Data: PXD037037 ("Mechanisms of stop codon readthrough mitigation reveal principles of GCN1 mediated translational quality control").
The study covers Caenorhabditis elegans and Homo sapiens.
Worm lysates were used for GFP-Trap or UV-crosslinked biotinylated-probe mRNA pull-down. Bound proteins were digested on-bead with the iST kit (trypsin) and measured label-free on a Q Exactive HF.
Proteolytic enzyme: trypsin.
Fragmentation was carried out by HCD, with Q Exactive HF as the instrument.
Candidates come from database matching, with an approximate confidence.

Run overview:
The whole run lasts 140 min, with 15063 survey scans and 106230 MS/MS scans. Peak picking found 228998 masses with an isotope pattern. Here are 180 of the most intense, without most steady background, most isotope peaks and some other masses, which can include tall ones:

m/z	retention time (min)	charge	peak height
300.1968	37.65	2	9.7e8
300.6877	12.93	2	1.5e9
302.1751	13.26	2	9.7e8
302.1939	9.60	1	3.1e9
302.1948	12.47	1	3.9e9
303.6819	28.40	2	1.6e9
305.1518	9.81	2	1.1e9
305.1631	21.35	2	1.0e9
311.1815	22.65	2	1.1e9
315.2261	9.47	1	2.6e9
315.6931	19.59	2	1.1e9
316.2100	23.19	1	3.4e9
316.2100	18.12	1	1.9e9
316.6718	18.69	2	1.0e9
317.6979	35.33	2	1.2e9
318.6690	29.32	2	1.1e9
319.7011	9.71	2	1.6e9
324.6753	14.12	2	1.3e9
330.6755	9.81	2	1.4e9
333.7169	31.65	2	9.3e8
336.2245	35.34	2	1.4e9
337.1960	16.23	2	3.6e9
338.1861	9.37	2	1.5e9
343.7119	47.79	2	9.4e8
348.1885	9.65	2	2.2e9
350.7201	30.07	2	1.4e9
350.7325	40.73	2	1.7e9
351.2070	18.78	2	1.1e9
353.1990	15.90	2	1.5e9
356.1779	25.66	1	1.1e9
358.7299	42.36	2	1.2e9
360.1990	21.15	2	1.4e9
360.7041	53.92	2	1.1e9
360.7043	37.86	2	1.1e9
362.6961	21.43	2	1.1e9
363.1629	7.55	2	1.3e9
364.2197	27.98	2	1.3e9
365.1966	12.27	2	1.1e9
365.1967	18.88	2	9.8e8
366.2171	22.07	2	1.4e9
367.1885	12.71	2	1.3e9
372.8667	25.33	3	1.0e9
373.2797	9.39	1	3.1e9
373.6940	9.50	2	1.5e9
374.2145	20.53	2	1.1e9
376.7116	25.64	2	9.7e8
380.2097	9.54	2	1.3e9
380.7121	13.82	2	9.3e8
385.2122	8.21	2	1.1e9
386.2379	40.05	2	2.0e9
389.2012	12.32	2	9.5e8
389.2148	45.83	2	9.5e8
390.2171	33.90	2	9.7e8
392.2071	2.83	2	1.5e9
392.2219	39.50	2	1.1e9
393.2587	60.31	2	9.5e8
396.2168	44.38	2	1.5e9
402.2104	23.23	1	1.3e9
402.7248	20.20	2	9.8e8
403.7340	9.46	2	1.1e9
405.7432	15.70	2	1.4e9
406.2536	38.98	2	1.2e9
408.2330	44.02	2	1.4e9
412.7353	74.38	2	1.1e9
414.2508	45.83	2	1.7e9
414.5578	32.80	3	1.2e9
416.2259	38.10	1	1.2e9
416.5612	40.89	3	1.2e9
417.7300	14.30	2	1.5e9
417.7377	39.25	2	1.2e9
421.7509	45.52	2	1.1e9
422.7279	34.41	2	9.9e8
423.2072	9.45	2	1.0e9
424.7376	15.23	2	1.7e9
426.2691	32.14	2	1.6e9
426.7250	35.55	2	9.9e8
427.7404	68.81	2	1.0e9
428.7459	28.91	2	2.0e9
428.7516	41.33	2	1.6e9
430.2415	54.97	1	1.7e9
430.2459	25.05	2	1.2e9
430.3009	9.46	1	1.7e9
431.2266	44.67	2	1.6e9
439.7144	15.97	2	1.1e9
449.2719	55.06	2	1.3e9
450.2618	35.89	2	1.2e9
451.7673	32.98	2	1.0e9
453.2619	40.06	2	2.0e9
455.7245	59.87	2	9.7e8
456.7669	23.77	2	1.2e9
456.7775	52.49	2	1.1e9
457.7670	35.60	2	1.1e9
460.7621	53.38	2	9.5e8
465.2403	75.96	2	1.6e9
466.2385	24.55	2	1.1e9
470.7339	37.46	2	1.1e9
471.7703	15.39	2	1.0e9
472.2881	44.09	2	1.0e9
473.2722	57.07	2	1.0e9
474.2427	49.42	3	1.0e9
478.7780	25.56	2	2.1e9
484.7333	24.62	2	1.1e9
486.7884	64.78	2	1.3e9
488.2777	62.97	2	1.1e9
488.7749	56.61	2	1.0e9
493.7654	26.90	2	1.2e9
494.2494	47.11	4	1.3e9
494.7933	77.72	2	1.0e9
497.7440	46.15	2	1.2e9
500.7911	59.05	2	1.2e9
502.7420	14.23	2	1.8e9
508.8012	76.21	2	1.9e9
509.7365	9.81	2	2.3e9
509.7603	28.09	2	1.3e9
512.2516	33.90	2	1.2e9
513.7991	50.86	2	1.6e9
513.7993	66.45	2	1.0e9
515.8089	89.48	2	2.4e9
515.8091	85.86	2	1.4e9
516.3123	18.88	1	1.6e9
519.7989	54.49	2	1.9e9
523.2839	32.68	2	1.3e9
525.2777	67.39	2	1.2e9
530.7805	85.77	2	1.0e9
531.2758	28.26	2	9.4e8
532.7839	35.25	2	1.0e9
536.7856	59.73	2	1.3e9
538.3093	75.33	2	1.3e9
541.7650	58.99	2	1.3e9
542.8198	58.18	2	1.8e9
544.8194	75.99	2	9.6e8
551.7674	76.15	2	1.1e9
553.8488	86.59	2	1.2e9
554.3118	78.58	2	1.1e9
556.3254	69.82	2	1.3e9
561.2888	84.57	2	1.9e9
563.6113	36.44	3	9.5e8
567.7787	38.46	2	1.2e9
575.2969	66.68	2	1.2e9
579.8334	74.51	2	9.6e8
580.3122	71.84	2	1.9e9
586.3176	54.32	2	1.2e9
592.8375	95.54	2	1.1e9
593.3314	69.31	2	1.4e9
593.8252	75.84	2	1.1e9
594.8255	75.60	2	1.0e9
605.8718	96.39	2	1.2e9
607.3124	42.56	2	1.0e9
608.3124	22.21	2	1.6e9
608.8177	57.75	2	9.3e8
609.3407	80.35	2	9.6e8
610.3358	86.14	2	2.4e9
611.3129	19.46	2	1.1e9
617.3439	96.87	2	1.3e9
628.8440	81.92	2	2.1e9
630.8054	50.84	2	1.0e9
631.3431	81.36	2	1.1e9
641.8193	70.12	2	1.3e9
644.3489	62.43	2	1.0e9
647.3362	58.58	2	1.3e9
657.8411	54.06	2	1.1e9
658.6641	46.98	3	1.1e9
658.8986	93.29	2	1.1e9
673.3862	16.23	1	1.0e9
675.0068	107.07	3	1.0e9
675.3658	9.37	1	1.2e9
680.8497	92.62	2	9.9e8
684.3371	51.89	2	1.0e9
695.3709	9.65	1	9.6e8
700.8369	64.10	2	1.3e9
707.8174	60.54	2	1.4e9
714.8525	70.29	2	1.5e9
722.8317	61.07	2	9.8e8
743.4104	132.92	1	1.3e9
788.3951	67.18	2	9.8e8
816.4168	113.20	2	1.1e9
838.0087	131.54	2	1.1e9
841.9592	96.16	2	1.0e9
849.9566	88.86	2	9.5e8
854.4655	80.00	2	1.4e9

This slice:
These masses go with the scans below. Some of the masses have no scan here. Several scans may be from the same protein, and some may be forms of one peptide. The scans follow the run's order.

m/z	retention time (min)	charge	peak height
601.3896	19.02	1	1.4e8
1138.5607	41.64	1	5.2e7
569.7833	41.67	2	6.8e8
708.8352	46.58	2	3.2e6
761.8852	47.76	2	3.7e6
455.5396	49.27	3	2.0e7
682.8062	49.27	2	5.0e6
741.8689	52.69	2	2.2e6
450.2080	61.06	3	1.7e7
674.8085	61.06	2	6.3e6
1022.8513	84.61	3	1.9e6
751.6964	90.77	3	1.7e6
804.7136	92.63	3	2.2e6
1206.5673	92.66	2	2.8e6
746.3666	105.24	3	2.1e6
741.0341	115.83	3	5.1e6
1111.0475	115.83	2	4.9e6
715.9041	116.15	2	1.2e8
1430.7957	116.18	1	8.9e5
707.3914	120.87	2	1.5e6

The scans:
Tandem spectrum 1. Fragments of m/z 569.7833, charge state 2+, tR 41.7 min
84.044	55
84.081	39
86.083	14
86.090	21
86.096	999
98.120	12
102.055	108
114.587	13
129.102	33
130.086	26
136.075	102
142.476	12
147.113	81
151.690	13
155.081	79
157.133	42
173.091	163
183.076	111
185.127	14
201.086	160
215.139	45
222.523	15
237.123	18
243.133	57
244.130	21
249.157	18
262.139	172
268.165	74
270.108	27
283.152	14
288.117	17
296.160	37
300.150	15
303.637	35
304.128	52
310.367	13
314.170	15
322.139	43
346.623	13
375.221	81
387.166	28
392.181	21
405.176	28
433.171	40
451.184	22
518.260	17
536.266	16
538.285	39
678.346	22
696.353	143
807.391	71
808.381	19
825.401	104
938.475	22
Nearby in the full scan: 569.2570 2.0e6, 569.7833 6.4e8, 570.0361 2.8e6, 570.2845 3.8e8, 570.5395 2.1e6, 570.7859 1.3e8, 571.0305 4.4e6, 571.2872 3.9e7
Hits:
1. EAIEGTYIDK, 0.99
Source protein: Small ribosomal subunit protein uS17 (RPS11, P62280, Homo sapiens)
Peak annotations:
- 147.113: y1
- 262.139: y2
- 375.221: y3
- 538.285: y4
- 696.353: y6
- 825.401: y7
- 938.475: y8
- 201.086: b2
- 314.170: b3
- 129.102: y1-H2O
- 130.086: y1-NH3
- 244.130: y2-H2O
- 678.346: y6-H2O
- 807.391: y7-H2O
- 183.076: b2-H2O
- 296.160: b3-H2O
- 102.055: a1
- 173.091: a2
- 157.133: internal AI-CO
- 185.127: internal AI
- 215.139: internal IE-CO
- 243.133: internal IE
- 270.108: internal EGT-H2O
- 288.117: internal EGT
- 304.128: internal GTY-H2O
- 322.139: internal GTY
- 392.181: internal YID
- 451.184: internal EGTY
- 84.044: imm(E-H2O)
- 84.081: imm(K-NH3)
- 86.096: imm(L/I)
- 136.075: imm(Y)

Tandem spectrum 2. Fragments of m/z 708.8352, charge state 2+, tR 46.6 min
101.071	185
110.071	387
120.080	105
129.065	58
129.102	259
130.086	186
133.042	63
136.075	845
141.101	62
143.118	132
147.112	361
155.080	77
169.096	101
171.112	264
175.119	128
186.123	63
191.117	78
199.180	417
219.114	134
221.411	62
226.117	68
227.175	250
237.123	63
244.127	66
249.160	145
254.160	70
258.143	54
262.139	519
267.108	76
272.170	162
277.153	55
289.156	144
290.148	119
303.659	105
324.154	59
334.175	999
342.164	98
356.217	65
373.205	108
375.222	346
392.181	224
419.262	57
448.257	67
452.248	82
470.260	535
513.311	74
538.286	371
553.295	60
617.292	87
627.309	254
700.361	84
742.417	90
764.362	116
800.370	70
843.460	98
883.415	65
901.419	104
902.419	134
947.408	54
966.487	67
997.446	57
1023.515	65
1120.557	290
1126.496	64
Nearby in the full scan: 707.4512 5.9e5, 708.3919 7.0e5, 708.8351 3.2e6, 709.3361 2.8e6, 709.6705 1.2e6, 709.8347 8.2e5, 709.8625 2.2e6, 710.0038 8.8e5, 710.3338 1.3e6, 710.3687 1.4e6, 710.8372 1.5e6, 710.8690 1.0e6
Hits:
1. LLEC[Carbamidomethyl]HFM[Oxidation]PPEK, 0.99
Source protein: MKI67 FHA domain-interacting nucleolar phosphoprotein (NIFK, Q9BYG3, Homo sapiens)
Peak annotations:
- 147.112: y1
- 373.205: y3
- 470.260: y4
- 617.292: y5
- 764.362: y6
- 901.419: y7
- 227.175: b2
- 356.217: b3
- 800.370: b6
- 947.408: b7
- 129.102: y1-H2O
- 130.086: y1-NH3
- 258.143: y2-H2O
- 452.248: y4-H2O
- 553.295: y5-CH4SO
- 700.361: y6-CH4SO
- 883.415: y7-H2O
- 997.446: y8-CH4SO
- 1126.496: y9-CH4SO
- 199.180: a2
- 324.154: internal PPE
- 110.071: imm(H)
- 120.080: imm(F)
- 133.042: imm(C(cam))

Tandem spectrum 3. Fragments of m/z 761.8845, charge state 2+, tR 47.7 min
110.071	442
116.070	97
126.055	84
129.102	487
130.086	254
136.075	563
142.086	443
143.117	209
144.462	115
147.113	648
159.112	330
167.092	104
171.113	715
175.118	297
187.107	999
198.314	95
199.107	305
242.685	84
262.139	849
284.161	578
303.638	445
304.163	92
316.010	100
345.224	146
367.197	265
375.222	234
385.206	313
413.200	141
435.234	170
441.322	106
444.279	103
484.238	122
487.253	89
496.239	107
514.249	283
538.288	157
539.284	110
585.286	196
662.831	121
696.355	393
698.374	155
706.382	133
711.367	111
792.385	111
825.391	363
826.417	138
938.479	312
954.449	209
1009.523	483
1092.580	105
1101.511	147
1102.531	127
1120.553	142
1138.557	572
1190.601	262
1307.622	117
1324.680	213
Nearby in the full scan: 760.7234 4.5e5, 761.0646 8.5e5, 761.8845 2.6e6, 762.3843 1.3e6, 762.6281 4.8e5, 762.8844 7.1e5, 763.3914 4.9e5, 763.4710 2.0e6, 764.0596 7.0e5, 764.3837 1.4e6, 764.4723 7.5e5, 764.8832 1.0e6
Compared with scan 1, this peptide measures about 384.20 Da heavier. The peaks in common include that scan's y1, y2, y3, y4, y6, y7 and y8. Moved by the same mass: that scan's b2 to 585.286 (b5 here), b3 to 698.374 (b6 here).
Hits:
1. TPK[Carboxymethyl]EAIEGTYIDK, 0.75
Source protein: Small ribosomal subunit protein uS17 (RPS11, P62280, Homo sapiens), if the peptide is right
Peak annotations:
- 147.113: y1
- 262.139: y2
- 375.222: y3
- 538.288: y4
- 696.355: y6
- 825.391: y7
- 413.200: y7^2
- 938.479: y8
- 1009.523: y9
- 1138.557: y10
- 1324.680: y11
- 662.831: y11^2
- 711.367: y12^2
- 199.107: b2
- 385.206: b3
- 514.249: b4
- 585.286: b5
- 698.374: b6
- 129.102: y1-H2O
- 130.086: y1-NH3
- 1120.553: y10-H2O
- 1307.622: y11-NH3
- 367.197: b3-H2O
- 496.239: b4-H2O
- 484.238: b9-H2O^2
- 171.113: a2
- 284.161: internal PK[Carboxymethyl]
- 136.075: imm(Y)

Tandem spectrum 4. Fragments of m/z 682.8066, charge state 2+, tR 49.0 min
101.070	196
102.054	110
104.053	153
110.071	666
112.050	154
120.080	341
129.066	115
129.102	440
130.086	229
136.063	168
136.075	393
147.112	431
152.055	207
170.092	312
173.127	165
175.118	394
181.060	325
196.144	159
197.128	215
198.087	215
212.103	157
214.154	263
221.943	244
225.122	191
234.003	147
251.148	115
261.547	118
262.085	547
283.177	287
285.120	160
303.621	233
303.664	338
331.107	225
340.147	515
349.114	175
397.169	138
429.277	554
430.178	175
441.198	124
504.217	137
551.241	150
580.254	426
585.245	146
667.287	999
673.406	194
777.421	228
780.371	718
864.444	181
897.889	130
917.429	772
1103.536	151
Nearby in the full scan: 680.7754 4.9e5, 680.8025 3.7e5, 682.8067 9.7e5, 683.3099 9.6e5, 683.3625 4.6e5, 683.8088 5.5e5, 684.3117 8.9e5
Hits: not identified

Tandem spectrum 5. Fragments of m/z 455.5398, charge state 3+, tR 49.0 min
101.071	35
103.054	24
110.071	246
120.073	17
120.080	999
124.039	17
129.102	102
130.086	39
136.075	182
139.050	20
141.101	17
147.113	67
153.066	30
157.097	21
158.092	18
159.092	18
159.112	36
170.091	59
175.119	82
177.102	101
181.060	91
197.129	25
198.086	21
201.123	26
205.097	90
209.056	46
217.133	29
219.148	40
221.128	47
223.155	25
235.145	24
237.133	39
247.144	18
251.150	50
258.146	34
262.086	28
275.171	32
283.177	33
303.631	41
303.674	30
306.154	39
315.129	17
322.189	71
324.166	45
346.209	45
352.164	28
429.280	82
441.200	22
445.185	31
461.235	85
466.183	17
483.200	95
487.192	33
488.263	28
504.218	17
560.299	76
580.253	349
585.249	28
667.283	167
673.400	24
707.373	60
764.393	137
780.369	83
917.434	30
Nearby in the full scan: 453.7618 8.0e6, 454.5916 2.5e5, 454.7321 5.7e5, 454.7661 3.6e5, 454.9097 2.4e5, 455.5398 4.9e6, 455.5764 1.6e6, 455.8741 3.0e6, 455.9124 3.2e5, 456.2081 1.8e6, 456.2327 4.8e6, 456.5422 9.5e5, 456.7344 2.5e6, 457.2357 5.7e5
Hits: no peptide assigned

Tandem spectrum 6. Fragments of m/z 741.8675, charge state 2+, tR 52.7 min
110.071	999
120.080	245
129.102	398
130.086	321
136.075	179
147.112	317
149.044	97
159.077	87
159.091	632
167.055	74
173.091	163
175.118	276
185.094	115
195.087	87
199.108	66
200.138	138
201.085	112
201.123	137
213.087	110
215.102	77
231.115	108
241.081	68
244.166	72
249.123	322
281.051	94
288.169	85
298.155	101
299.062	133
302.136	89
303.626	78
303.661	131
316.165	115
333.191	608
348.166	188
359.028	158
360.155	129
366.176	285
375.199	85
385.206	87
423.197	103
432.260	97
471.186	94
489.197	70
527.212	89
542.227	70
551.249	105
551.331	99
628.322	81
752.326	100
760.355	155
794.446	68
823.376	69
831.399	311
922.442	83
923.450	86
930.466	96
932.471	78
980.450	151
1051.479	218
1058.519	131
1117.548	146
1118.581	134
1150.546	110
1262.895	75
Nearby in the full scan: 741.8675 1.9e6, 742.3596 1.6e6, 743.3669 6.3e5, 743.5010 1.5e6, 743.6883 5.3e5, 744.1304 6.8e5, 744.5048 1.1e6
Hits:
1. DLHGQAESAAAVWK, 0.99
Source protein: E3 ubiquitin-protein ligase RNF187 (RNF187, Q5TA31, Homo sapiens)
Peak annotations:
- 147.112: y1
- 333.191: y2
- 432.260: y3
- 366.176: b3
- 423.197: b4
- 980.450: b10
- 1051.479: b11
- 1150.546: b12
- 129.102: y1-H2O
- 130.086: y1-NH3
- 316.165: y2-NH3
- 348.166: b3-H2O
- 201.123: a2
- 159.077: internal SA
- 173.091: internal AE-CO
- 195.087: internal HG
- 201.085: internal AE
- 110.071: imm(H)
- 159.091: imm(W)

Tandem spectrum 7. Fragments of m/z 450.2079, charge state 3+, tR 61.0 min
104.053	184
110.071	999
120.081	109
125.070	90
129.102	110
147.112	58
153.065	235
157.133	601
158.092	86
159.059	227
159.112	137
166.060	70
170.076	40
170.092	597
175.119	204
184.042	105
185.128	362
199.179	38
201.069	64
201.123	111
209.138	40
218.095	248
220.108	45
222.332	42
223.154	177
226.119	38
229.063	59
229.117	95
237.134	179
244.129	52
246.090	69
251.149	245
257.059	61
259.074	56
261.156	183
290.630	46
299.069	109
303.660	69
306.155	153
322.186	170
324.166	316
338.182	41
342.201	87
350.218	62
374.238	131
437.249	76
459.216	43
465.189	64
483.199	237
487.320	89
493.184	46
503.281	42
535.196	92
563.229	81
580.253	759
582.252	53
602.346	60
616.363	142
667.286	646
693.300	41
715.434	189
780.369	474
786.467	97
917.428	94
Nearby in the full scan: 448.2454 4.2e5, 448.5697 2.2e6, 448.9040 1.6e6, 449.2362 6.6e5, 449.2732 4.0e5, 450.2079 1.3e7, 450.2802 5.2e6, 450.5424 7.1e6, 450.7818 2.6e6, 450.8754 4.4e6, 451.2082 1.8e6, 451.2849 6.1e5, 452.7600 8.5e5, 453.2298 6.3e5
Hits: unidentified

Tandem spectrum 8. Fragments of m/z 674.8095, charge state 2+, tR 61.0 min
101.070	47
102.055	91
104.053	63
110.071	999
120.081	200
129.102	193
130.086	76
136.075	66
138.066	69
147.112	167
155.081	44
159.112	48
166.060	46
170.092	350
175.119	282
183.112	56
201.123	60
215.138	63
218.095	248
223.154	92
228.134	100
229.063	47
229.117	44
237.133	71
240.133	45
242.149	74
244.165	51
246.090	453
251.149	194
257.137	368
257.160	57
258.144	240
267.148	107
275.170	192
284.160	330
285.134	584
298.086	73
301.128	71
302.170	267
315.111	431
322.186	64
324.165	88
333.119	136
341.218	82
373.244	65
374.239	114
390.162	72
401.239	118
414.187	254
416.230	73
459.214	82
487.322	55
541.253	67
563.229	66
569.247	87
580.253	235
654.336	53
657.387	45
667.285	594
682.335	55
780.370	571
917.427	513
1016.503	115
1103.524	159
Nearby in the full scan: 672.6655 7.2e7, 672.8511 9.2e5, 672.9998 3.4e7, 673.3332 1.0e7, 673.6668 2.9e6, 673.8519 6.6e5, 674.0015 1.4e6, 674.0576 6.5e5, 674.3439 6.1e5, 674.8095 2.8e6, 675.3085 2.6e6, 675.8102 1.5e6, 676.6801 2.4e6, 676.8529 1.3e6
Hits: unassigned

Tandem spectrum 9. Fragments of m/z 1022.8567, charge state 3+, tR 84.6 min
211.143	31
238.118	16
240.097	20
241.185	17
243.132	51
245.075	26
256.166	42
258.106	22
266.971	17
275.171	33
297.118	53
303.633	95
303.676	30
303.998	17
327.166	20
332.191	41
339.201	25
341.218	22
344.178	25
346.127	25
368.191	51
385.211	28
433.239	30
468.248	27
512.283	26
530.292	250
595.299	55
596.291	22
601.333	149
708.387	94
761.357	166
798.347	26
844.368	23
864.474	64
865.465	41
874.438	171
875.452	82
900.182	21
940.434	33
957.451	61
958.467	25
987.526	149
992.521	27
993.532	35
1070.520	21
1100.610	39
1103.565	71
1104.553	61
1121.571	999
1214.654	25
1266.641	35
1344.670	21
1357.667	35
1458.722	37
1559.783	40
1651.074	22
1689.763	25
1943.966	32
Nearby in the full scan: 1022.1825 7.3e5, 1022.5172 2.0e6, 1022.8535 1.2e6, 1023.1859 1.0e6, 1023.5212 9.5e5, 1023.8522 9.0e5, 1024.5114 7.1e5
Hits:
1. EGIVKC[Carbamidomethyl]QYDLTLSKELSDAPAFISQ[Deamidated]PR, 0.25
2. PTQRTFPGC[Carbamidomethyl]TIRNTPSEPIHC[Carbamidomethyl]IVWAK, 0.10
Source protein: Titin (TTN, Q8WZ42, Homo sapiens), if the peptide is right
Peak annotations for the leading candidate:
- 601.333: y5
- 987.526: y9
- 595.299: y11^2
- 1559.783: y14
- 344.178: b6^2
- 874.438: b15-NH3^2

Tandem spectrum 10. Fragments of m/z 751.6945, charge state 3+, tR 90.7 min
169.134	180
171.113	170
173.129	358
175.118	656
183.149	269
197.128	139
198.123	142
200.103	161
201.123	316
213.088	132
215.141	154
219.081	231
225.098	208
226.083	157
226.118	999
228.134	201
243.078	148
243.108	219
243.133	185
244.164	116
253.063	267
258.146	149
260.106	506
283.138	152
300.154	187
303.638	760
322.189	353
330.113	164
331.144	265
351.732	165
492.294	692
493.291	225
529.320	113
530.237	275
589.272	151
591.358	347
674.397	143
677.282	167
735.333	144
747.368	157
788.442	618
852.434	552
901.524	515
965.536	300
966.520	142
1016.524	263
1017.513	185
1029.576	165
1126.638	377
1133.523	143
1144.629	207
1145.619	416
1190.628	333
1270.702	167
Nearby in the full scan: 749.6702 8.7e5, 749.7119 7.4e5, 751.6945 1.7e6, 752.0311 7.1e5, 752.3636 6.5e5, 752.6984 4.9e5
Hits:
1. MQAQAM[Oxidation]LEGSPQLNM[Oxidation]VGLFR, 0.99
Source protein: Mitochondrial adenyl nucleotide antiporter SLC25A24 (SLC25A24, Q6NUK1, Homo sapiens)
Peak annotations:
- 175.118: y1
- 322.189: y2
- 492.294: y4
- 591.358: y5
- 852.434: y7
- 965.536: y8
- 1190.628: y10
- 260.106: b2
- 331.144: b3
- 530.237: b5
- 677.282: b6
- 674.397: y6-CH4SO
- 788.442: y7-CH4SO
- 901.524: y8-CH4SO
- 1029.576: y9-CH4SO
- 1126.638: y10-CH4SO
- 243.078: b2-NH3
- 300.154: internal LEG

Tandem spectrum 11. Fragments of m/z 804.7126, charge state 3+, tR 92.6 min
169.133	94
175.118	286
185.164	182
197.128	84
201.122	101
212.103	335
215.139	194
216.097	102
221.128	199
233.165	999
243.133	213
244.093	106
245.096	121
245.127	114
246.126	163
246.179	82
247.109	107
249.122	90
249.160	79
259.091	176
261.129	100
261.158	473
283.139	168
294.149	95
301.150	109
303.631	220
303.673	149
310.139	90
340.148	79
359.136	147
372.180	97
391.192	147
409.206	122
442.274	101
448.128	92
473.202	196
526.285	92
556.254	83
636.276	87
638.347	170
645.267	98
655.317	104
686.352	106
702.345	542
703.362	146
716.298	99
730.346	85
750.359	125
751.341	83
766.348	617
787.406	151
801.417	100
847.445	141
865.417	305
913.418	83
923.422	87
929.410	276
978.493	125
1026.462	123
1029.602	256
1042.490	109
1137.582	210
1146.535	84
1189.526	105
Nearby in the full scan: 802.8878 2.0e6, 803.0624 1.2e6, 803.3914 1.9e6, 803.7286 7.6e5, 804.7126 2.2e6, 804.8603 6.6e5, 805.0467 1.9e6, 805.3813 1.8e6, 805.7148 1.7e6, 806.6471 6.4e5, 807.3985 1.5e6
Hits:
1. FISGSMAGATAQTFIYPM[Oxidation]EVM[Oxidation]K, 0.90
Source protein: Mitochondrial adenyl nucleotide antiporter SLC25A24 (SLC25A24, Q6NUK1, Homo sapiens)
Peak annotations:
- 294.149: y2
- 766.348: y6
- 929.410: y7
- 1042.490: y8
- 261.158: b2
- 751.341: b8
- 923.422: b10
- 702.345: y6-CH4SO
- 978.493: y8-CH4SO
- 233.165: a2
- 283.139: internal TAQ-H2O
- 301.150: internal TAQ
- 473.202: internal PM[Oxidation]EV

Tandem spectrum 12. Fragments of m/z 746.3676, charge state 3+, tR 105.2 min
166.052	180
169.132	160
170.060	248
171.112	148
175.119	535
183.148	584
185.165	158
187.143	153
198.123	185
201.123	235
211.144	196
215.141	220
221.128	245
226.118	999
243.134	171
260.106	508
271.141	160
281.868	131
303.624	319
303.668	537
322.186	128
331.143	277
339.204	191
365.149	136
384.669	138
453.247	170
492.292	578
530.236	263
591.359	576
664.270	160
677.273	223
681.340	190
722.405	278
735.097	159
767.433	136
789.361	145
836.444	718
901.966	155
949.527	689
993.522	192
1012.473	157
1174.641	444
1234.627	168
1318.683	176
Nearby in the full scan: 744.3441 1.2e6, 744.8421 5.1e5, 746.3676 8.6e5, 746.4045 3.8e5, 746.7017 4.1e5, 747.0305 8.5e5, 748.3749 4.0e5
Relative to scan 10, this peptide measures about 15.98 Da lighter. Recurring here: that scan's b2, b3, b5, b6, y1, y2, y4 and y5. Moved by the same mass: scan 10's y7 to 836.444, y10 to 1174.641.
Hits:
1. MQAQAM[Oxidation]LEGSPQLNMVGLFR, 0.99
Source protein: Mitochondrial adenyl nucleotide antiporter SLC25A24 (SLC25A24, Q6NUK1, Homo sapiens)
Peak annotations:
- 175.119: y1
- 322.186: y2
- 492.292: y4
- 591.359: y5
- 722.405: y6
- 836.444: y7
- 949.527: y8
- 1174.641: y10
- 1318.683: y12
- 260.106: b2
- 331.143: b3
- 530.236: b5
- 677.273: b6
- 171.112: internal GL
- 198.123: internal PQ-CO
- 215.141: internal LE-CO
- 226.118: internal PQ
- 243.134: internal LE
- 271.141: internal AQA
- 339.204: internal PQL
- 453.247: internal PQLN

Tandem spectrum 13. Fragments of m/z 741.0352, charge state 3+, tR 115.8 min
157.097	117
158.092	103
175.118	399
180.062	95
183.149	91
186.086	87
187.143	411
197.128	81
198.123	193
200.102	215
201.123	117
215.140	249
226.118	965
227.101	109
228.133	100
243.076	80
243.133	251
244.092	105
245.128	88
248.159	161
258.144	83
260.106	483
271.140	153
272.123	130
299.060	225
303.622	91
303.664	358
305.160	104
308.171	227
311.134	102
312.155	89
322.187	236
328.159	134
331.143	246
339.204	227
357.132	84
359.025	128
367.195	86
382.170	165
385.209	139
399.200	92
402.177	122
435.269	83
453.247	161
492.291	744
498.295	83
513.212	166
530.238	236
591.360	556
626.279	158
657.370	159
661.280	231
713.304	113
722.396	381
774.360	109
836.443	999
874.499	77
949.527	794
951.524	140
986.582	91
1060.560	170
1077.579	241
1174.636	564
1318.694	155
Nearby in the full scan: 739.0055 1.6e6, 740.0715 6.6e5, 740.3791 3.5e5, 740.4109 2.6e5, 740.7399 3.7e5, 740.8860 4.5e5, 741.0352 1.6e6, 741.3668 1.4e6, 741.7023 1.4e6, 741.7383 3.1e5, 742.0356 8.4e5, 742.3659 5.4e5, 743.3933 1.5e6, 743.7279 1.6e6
Relative to scan 12, the neutral mass is about 16.00 Da lighter. Shared peaks include scan 12's y2, y4, y5, y6, y7, y8, y10 and y12. Shifted by that mass: that scan's b6 to 661.280.
Hits:
1. MQAQAMLEGSPQLNMVGLFR, 0.99
Source protein: Mitochondrial adenyl nucleotide antiporter SLC25A24 (SLC25A24, Q6NUK1, Homo sapiens)
Peak annotations:
- 175.118: y1
- 322.187: y2
- 435.269: y3
- 492.291: y4
- 591.360: y5
- 722.396: y6
- 836.443: y7
- 949.527: y8
- 1077.579: y9
- 1174.636: y10
- 1318.694: y12
- 260.106: b2
- 331.143: b3
- 530.238: b5
- 661.280: b6
- 774.360: b7
- 158.092: y1-NH3
- 305.160: y2-NH3
- 1060.560: y9-NH3
- 243.076: b2-NH3
- 513.212: b5-NH3
- 157.097: internal VG
- 198.123: internal PQ-CO
- 200.102: internal QA
- 215.140: internal LE-CO
- 226.118: internal PQ
- 228.133: internal LN
- 243.133: internal LE
- 271.140: internal AQA
- 328.159: internal QAQ
- 339.204: internal PQL
- 399.200: internal QAQA
- 402.177: internal AQAM
- 453.247: internal PQLN

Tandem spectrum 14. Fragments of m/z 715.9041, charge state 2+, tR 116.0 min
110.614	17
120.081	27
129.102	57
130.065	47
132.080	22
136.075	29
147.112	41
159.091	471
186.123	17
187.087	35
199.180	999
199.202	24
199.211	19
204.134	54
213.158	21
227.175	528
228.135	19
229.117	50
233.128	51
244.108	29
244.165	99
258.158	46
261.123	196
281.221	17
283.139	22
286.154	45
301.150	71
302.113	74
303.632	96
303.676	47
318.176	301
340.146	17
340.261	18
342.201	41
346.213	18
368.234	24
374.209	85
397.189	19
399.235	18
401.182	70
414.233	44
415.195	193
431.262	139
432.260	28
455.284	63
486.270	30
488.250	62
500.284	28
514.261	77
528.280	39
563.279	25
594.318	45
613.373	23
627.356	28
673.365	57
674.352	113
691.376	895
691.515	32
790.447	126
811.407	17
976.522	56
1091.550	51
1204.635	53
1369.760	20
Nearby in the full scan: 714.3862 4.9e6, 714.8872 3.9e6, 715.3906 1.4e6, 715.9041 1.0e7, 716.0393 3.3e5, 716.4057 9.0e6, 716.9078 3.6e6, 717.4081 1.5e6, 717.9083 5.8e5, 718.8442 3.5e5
Hits:
1. LILDWVPYINGK, 0.99
Source protein: Cytochrome b-c1 complex subunit 10 (UQCR11, O14957, Homo sapiens)
Peak annotations:
- 147.112: y1
- 204.134: y2
- 318.176: y3
- 431.262: y4
- 594.318: y5
- 691.376: y6
- 790.447: y7
- 976.522: y8
- 1091.550: y9
- 1204.635: y10
- 227.175: b2
- 340.261: b3
- 455.284: b4
- 129.102: y1-H2O
- 186.123: y2-H2O
- 301.150: y3-NH3
- 414.233: y4-NH3
- 674.352: y6-NH3
- 199.180: a2
- 228.135: internal IN
- 229.117: internal LD
- 233.128: internal PY-CO
- 258.158: internal WV-CO
- 261.123: internal PY
- 286.154: internal WV
- 302.113: internal DW
- 342.201: internal ILD
- 374.209: internal PYI
- 401.182: internal DWV
- 415.195: internal LDW
- 488.250: internal PYIN
- 528.280: internal ILDW
- 136.075: imm(Y)
- 159.091: imm(W)

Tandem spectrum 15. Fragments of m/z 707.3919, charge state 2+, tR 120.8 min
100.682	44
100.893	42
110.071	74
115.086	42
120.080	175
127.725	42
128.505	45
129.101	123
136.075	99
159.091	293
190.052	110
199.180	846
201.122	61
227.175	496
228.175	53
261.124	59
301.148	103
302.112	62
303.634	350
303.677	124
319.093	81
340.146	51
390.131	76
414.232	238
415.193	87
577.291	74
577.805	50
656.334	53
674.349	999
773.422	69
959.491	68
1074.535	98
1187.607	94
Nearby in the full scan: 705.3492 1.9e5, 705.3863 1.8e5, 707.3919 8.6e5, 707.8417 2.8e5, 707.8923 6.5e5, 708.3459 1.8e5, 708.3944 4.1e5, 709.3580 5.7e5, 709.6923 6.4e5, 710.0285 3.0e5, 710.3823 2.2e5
Relative to scan 14, the neutral mass is about 17.02 Da lighter. The peaks in common include that scan's b2. Shifted by that mass: that scan's y3 to 301.148, y4 to 414.232, y5 to 577.291, y6 to 674.349, y7 to 773.422.
Hits:
1. LILDWVPYIN[Ammonia-loss]GK, 0.75
Source protein: Cytochrome b-c1 complex subunit 10 (UQCR11, O14957, Homo sapiens), if the peptide is right
Peak annotations:
- 301.148: y3
- 414.232: y4
- 577.291: y5
- 674.349: y6
- 773.422: y7
- 959.491: y8
- 1074.535: y9
- 1187.607: y10
- 227.175: b2
- 129.101: y1-H2O
- 199.180: a2
- 261.124: internal PY
- 302.112: internal DW
- 415.193: internal LDW
- 136.075: imm(Y)
- 159.091: imm(W)

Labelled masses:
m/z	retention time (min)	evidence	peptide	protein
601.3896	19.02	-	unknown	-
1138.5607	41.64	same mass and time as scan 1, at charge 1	EAIEGTYIDK	RPS11
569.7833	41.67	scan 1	EAIEGTYIDK	RPS11
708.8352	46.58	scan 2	LLEC[Carbamidomethyl]HFM[Oxidation]PPEK	NIFK
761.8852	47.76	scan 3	TPK[Carboxymethyl]EAIEGTYIDK (uncertain)	RPS11, if the peptide is right
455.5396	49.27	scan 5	unknown	-
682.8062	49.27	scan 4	unknown	-
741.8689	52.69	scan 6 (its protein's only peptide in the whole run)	DLHGQAESAAAVWK	RNF187 (rests on one peptide)
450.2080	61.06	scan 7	unknown	-
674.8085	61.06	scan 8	unknown	-
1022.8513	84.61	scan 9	EGIVKC[Carbamidomethyl]QYDLTLSKELSDAPAFISQ[Deamidated]PR (only a guess)	TTN, if the peptide is right
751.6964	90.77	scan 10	MQAQAM[Oxidation]LEGSPQLNM[Oxidation]VGLFR	SLC25A24
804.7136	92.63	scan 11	FISGSMAGATAQTFIYPM[Oxidation]EVM[Oxidation]K	SLC25A24
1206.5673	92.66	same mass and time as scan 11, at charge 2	FISGSMAGATAQTFIYPM[Oxidation]EVM[Oxidation]K	SLC25A24
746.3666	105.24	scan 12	MQAQAM[Oxidation]LEGSPQLNMVGLFR	SLC25A24
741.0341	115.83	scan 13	MQAQAMLEGSPQLNMVGLFR	SLC25A24
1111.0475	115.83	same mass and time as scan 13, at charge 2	MQAQAMLEGSPQLNMVGLFR	SLC25A24
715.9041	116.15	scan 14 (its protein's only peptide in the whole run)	LILDWVPYINGK	UQCR11 (rests on one peptide)
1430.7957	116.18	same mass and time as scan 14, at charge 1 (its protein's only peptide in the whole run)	LILDWVPYINGK	UQCR11 (rests on one peptide)
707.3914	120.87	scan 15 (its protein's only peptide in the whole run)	LILDWVPYIN[Ammonia-loss]GK (uncertain)	UQCR11, if the peptide is right (rests on one peptide)

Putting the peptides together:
- Scans 10, 11, 12 and 13: 2 peptides of Mitochondrial adenyl nucleotide antiporter SLC25A24 (SLC25A24, Q6NUK1, Homo sapiens). These scans cover residues 292-313 and 413-432 of its 477 residues.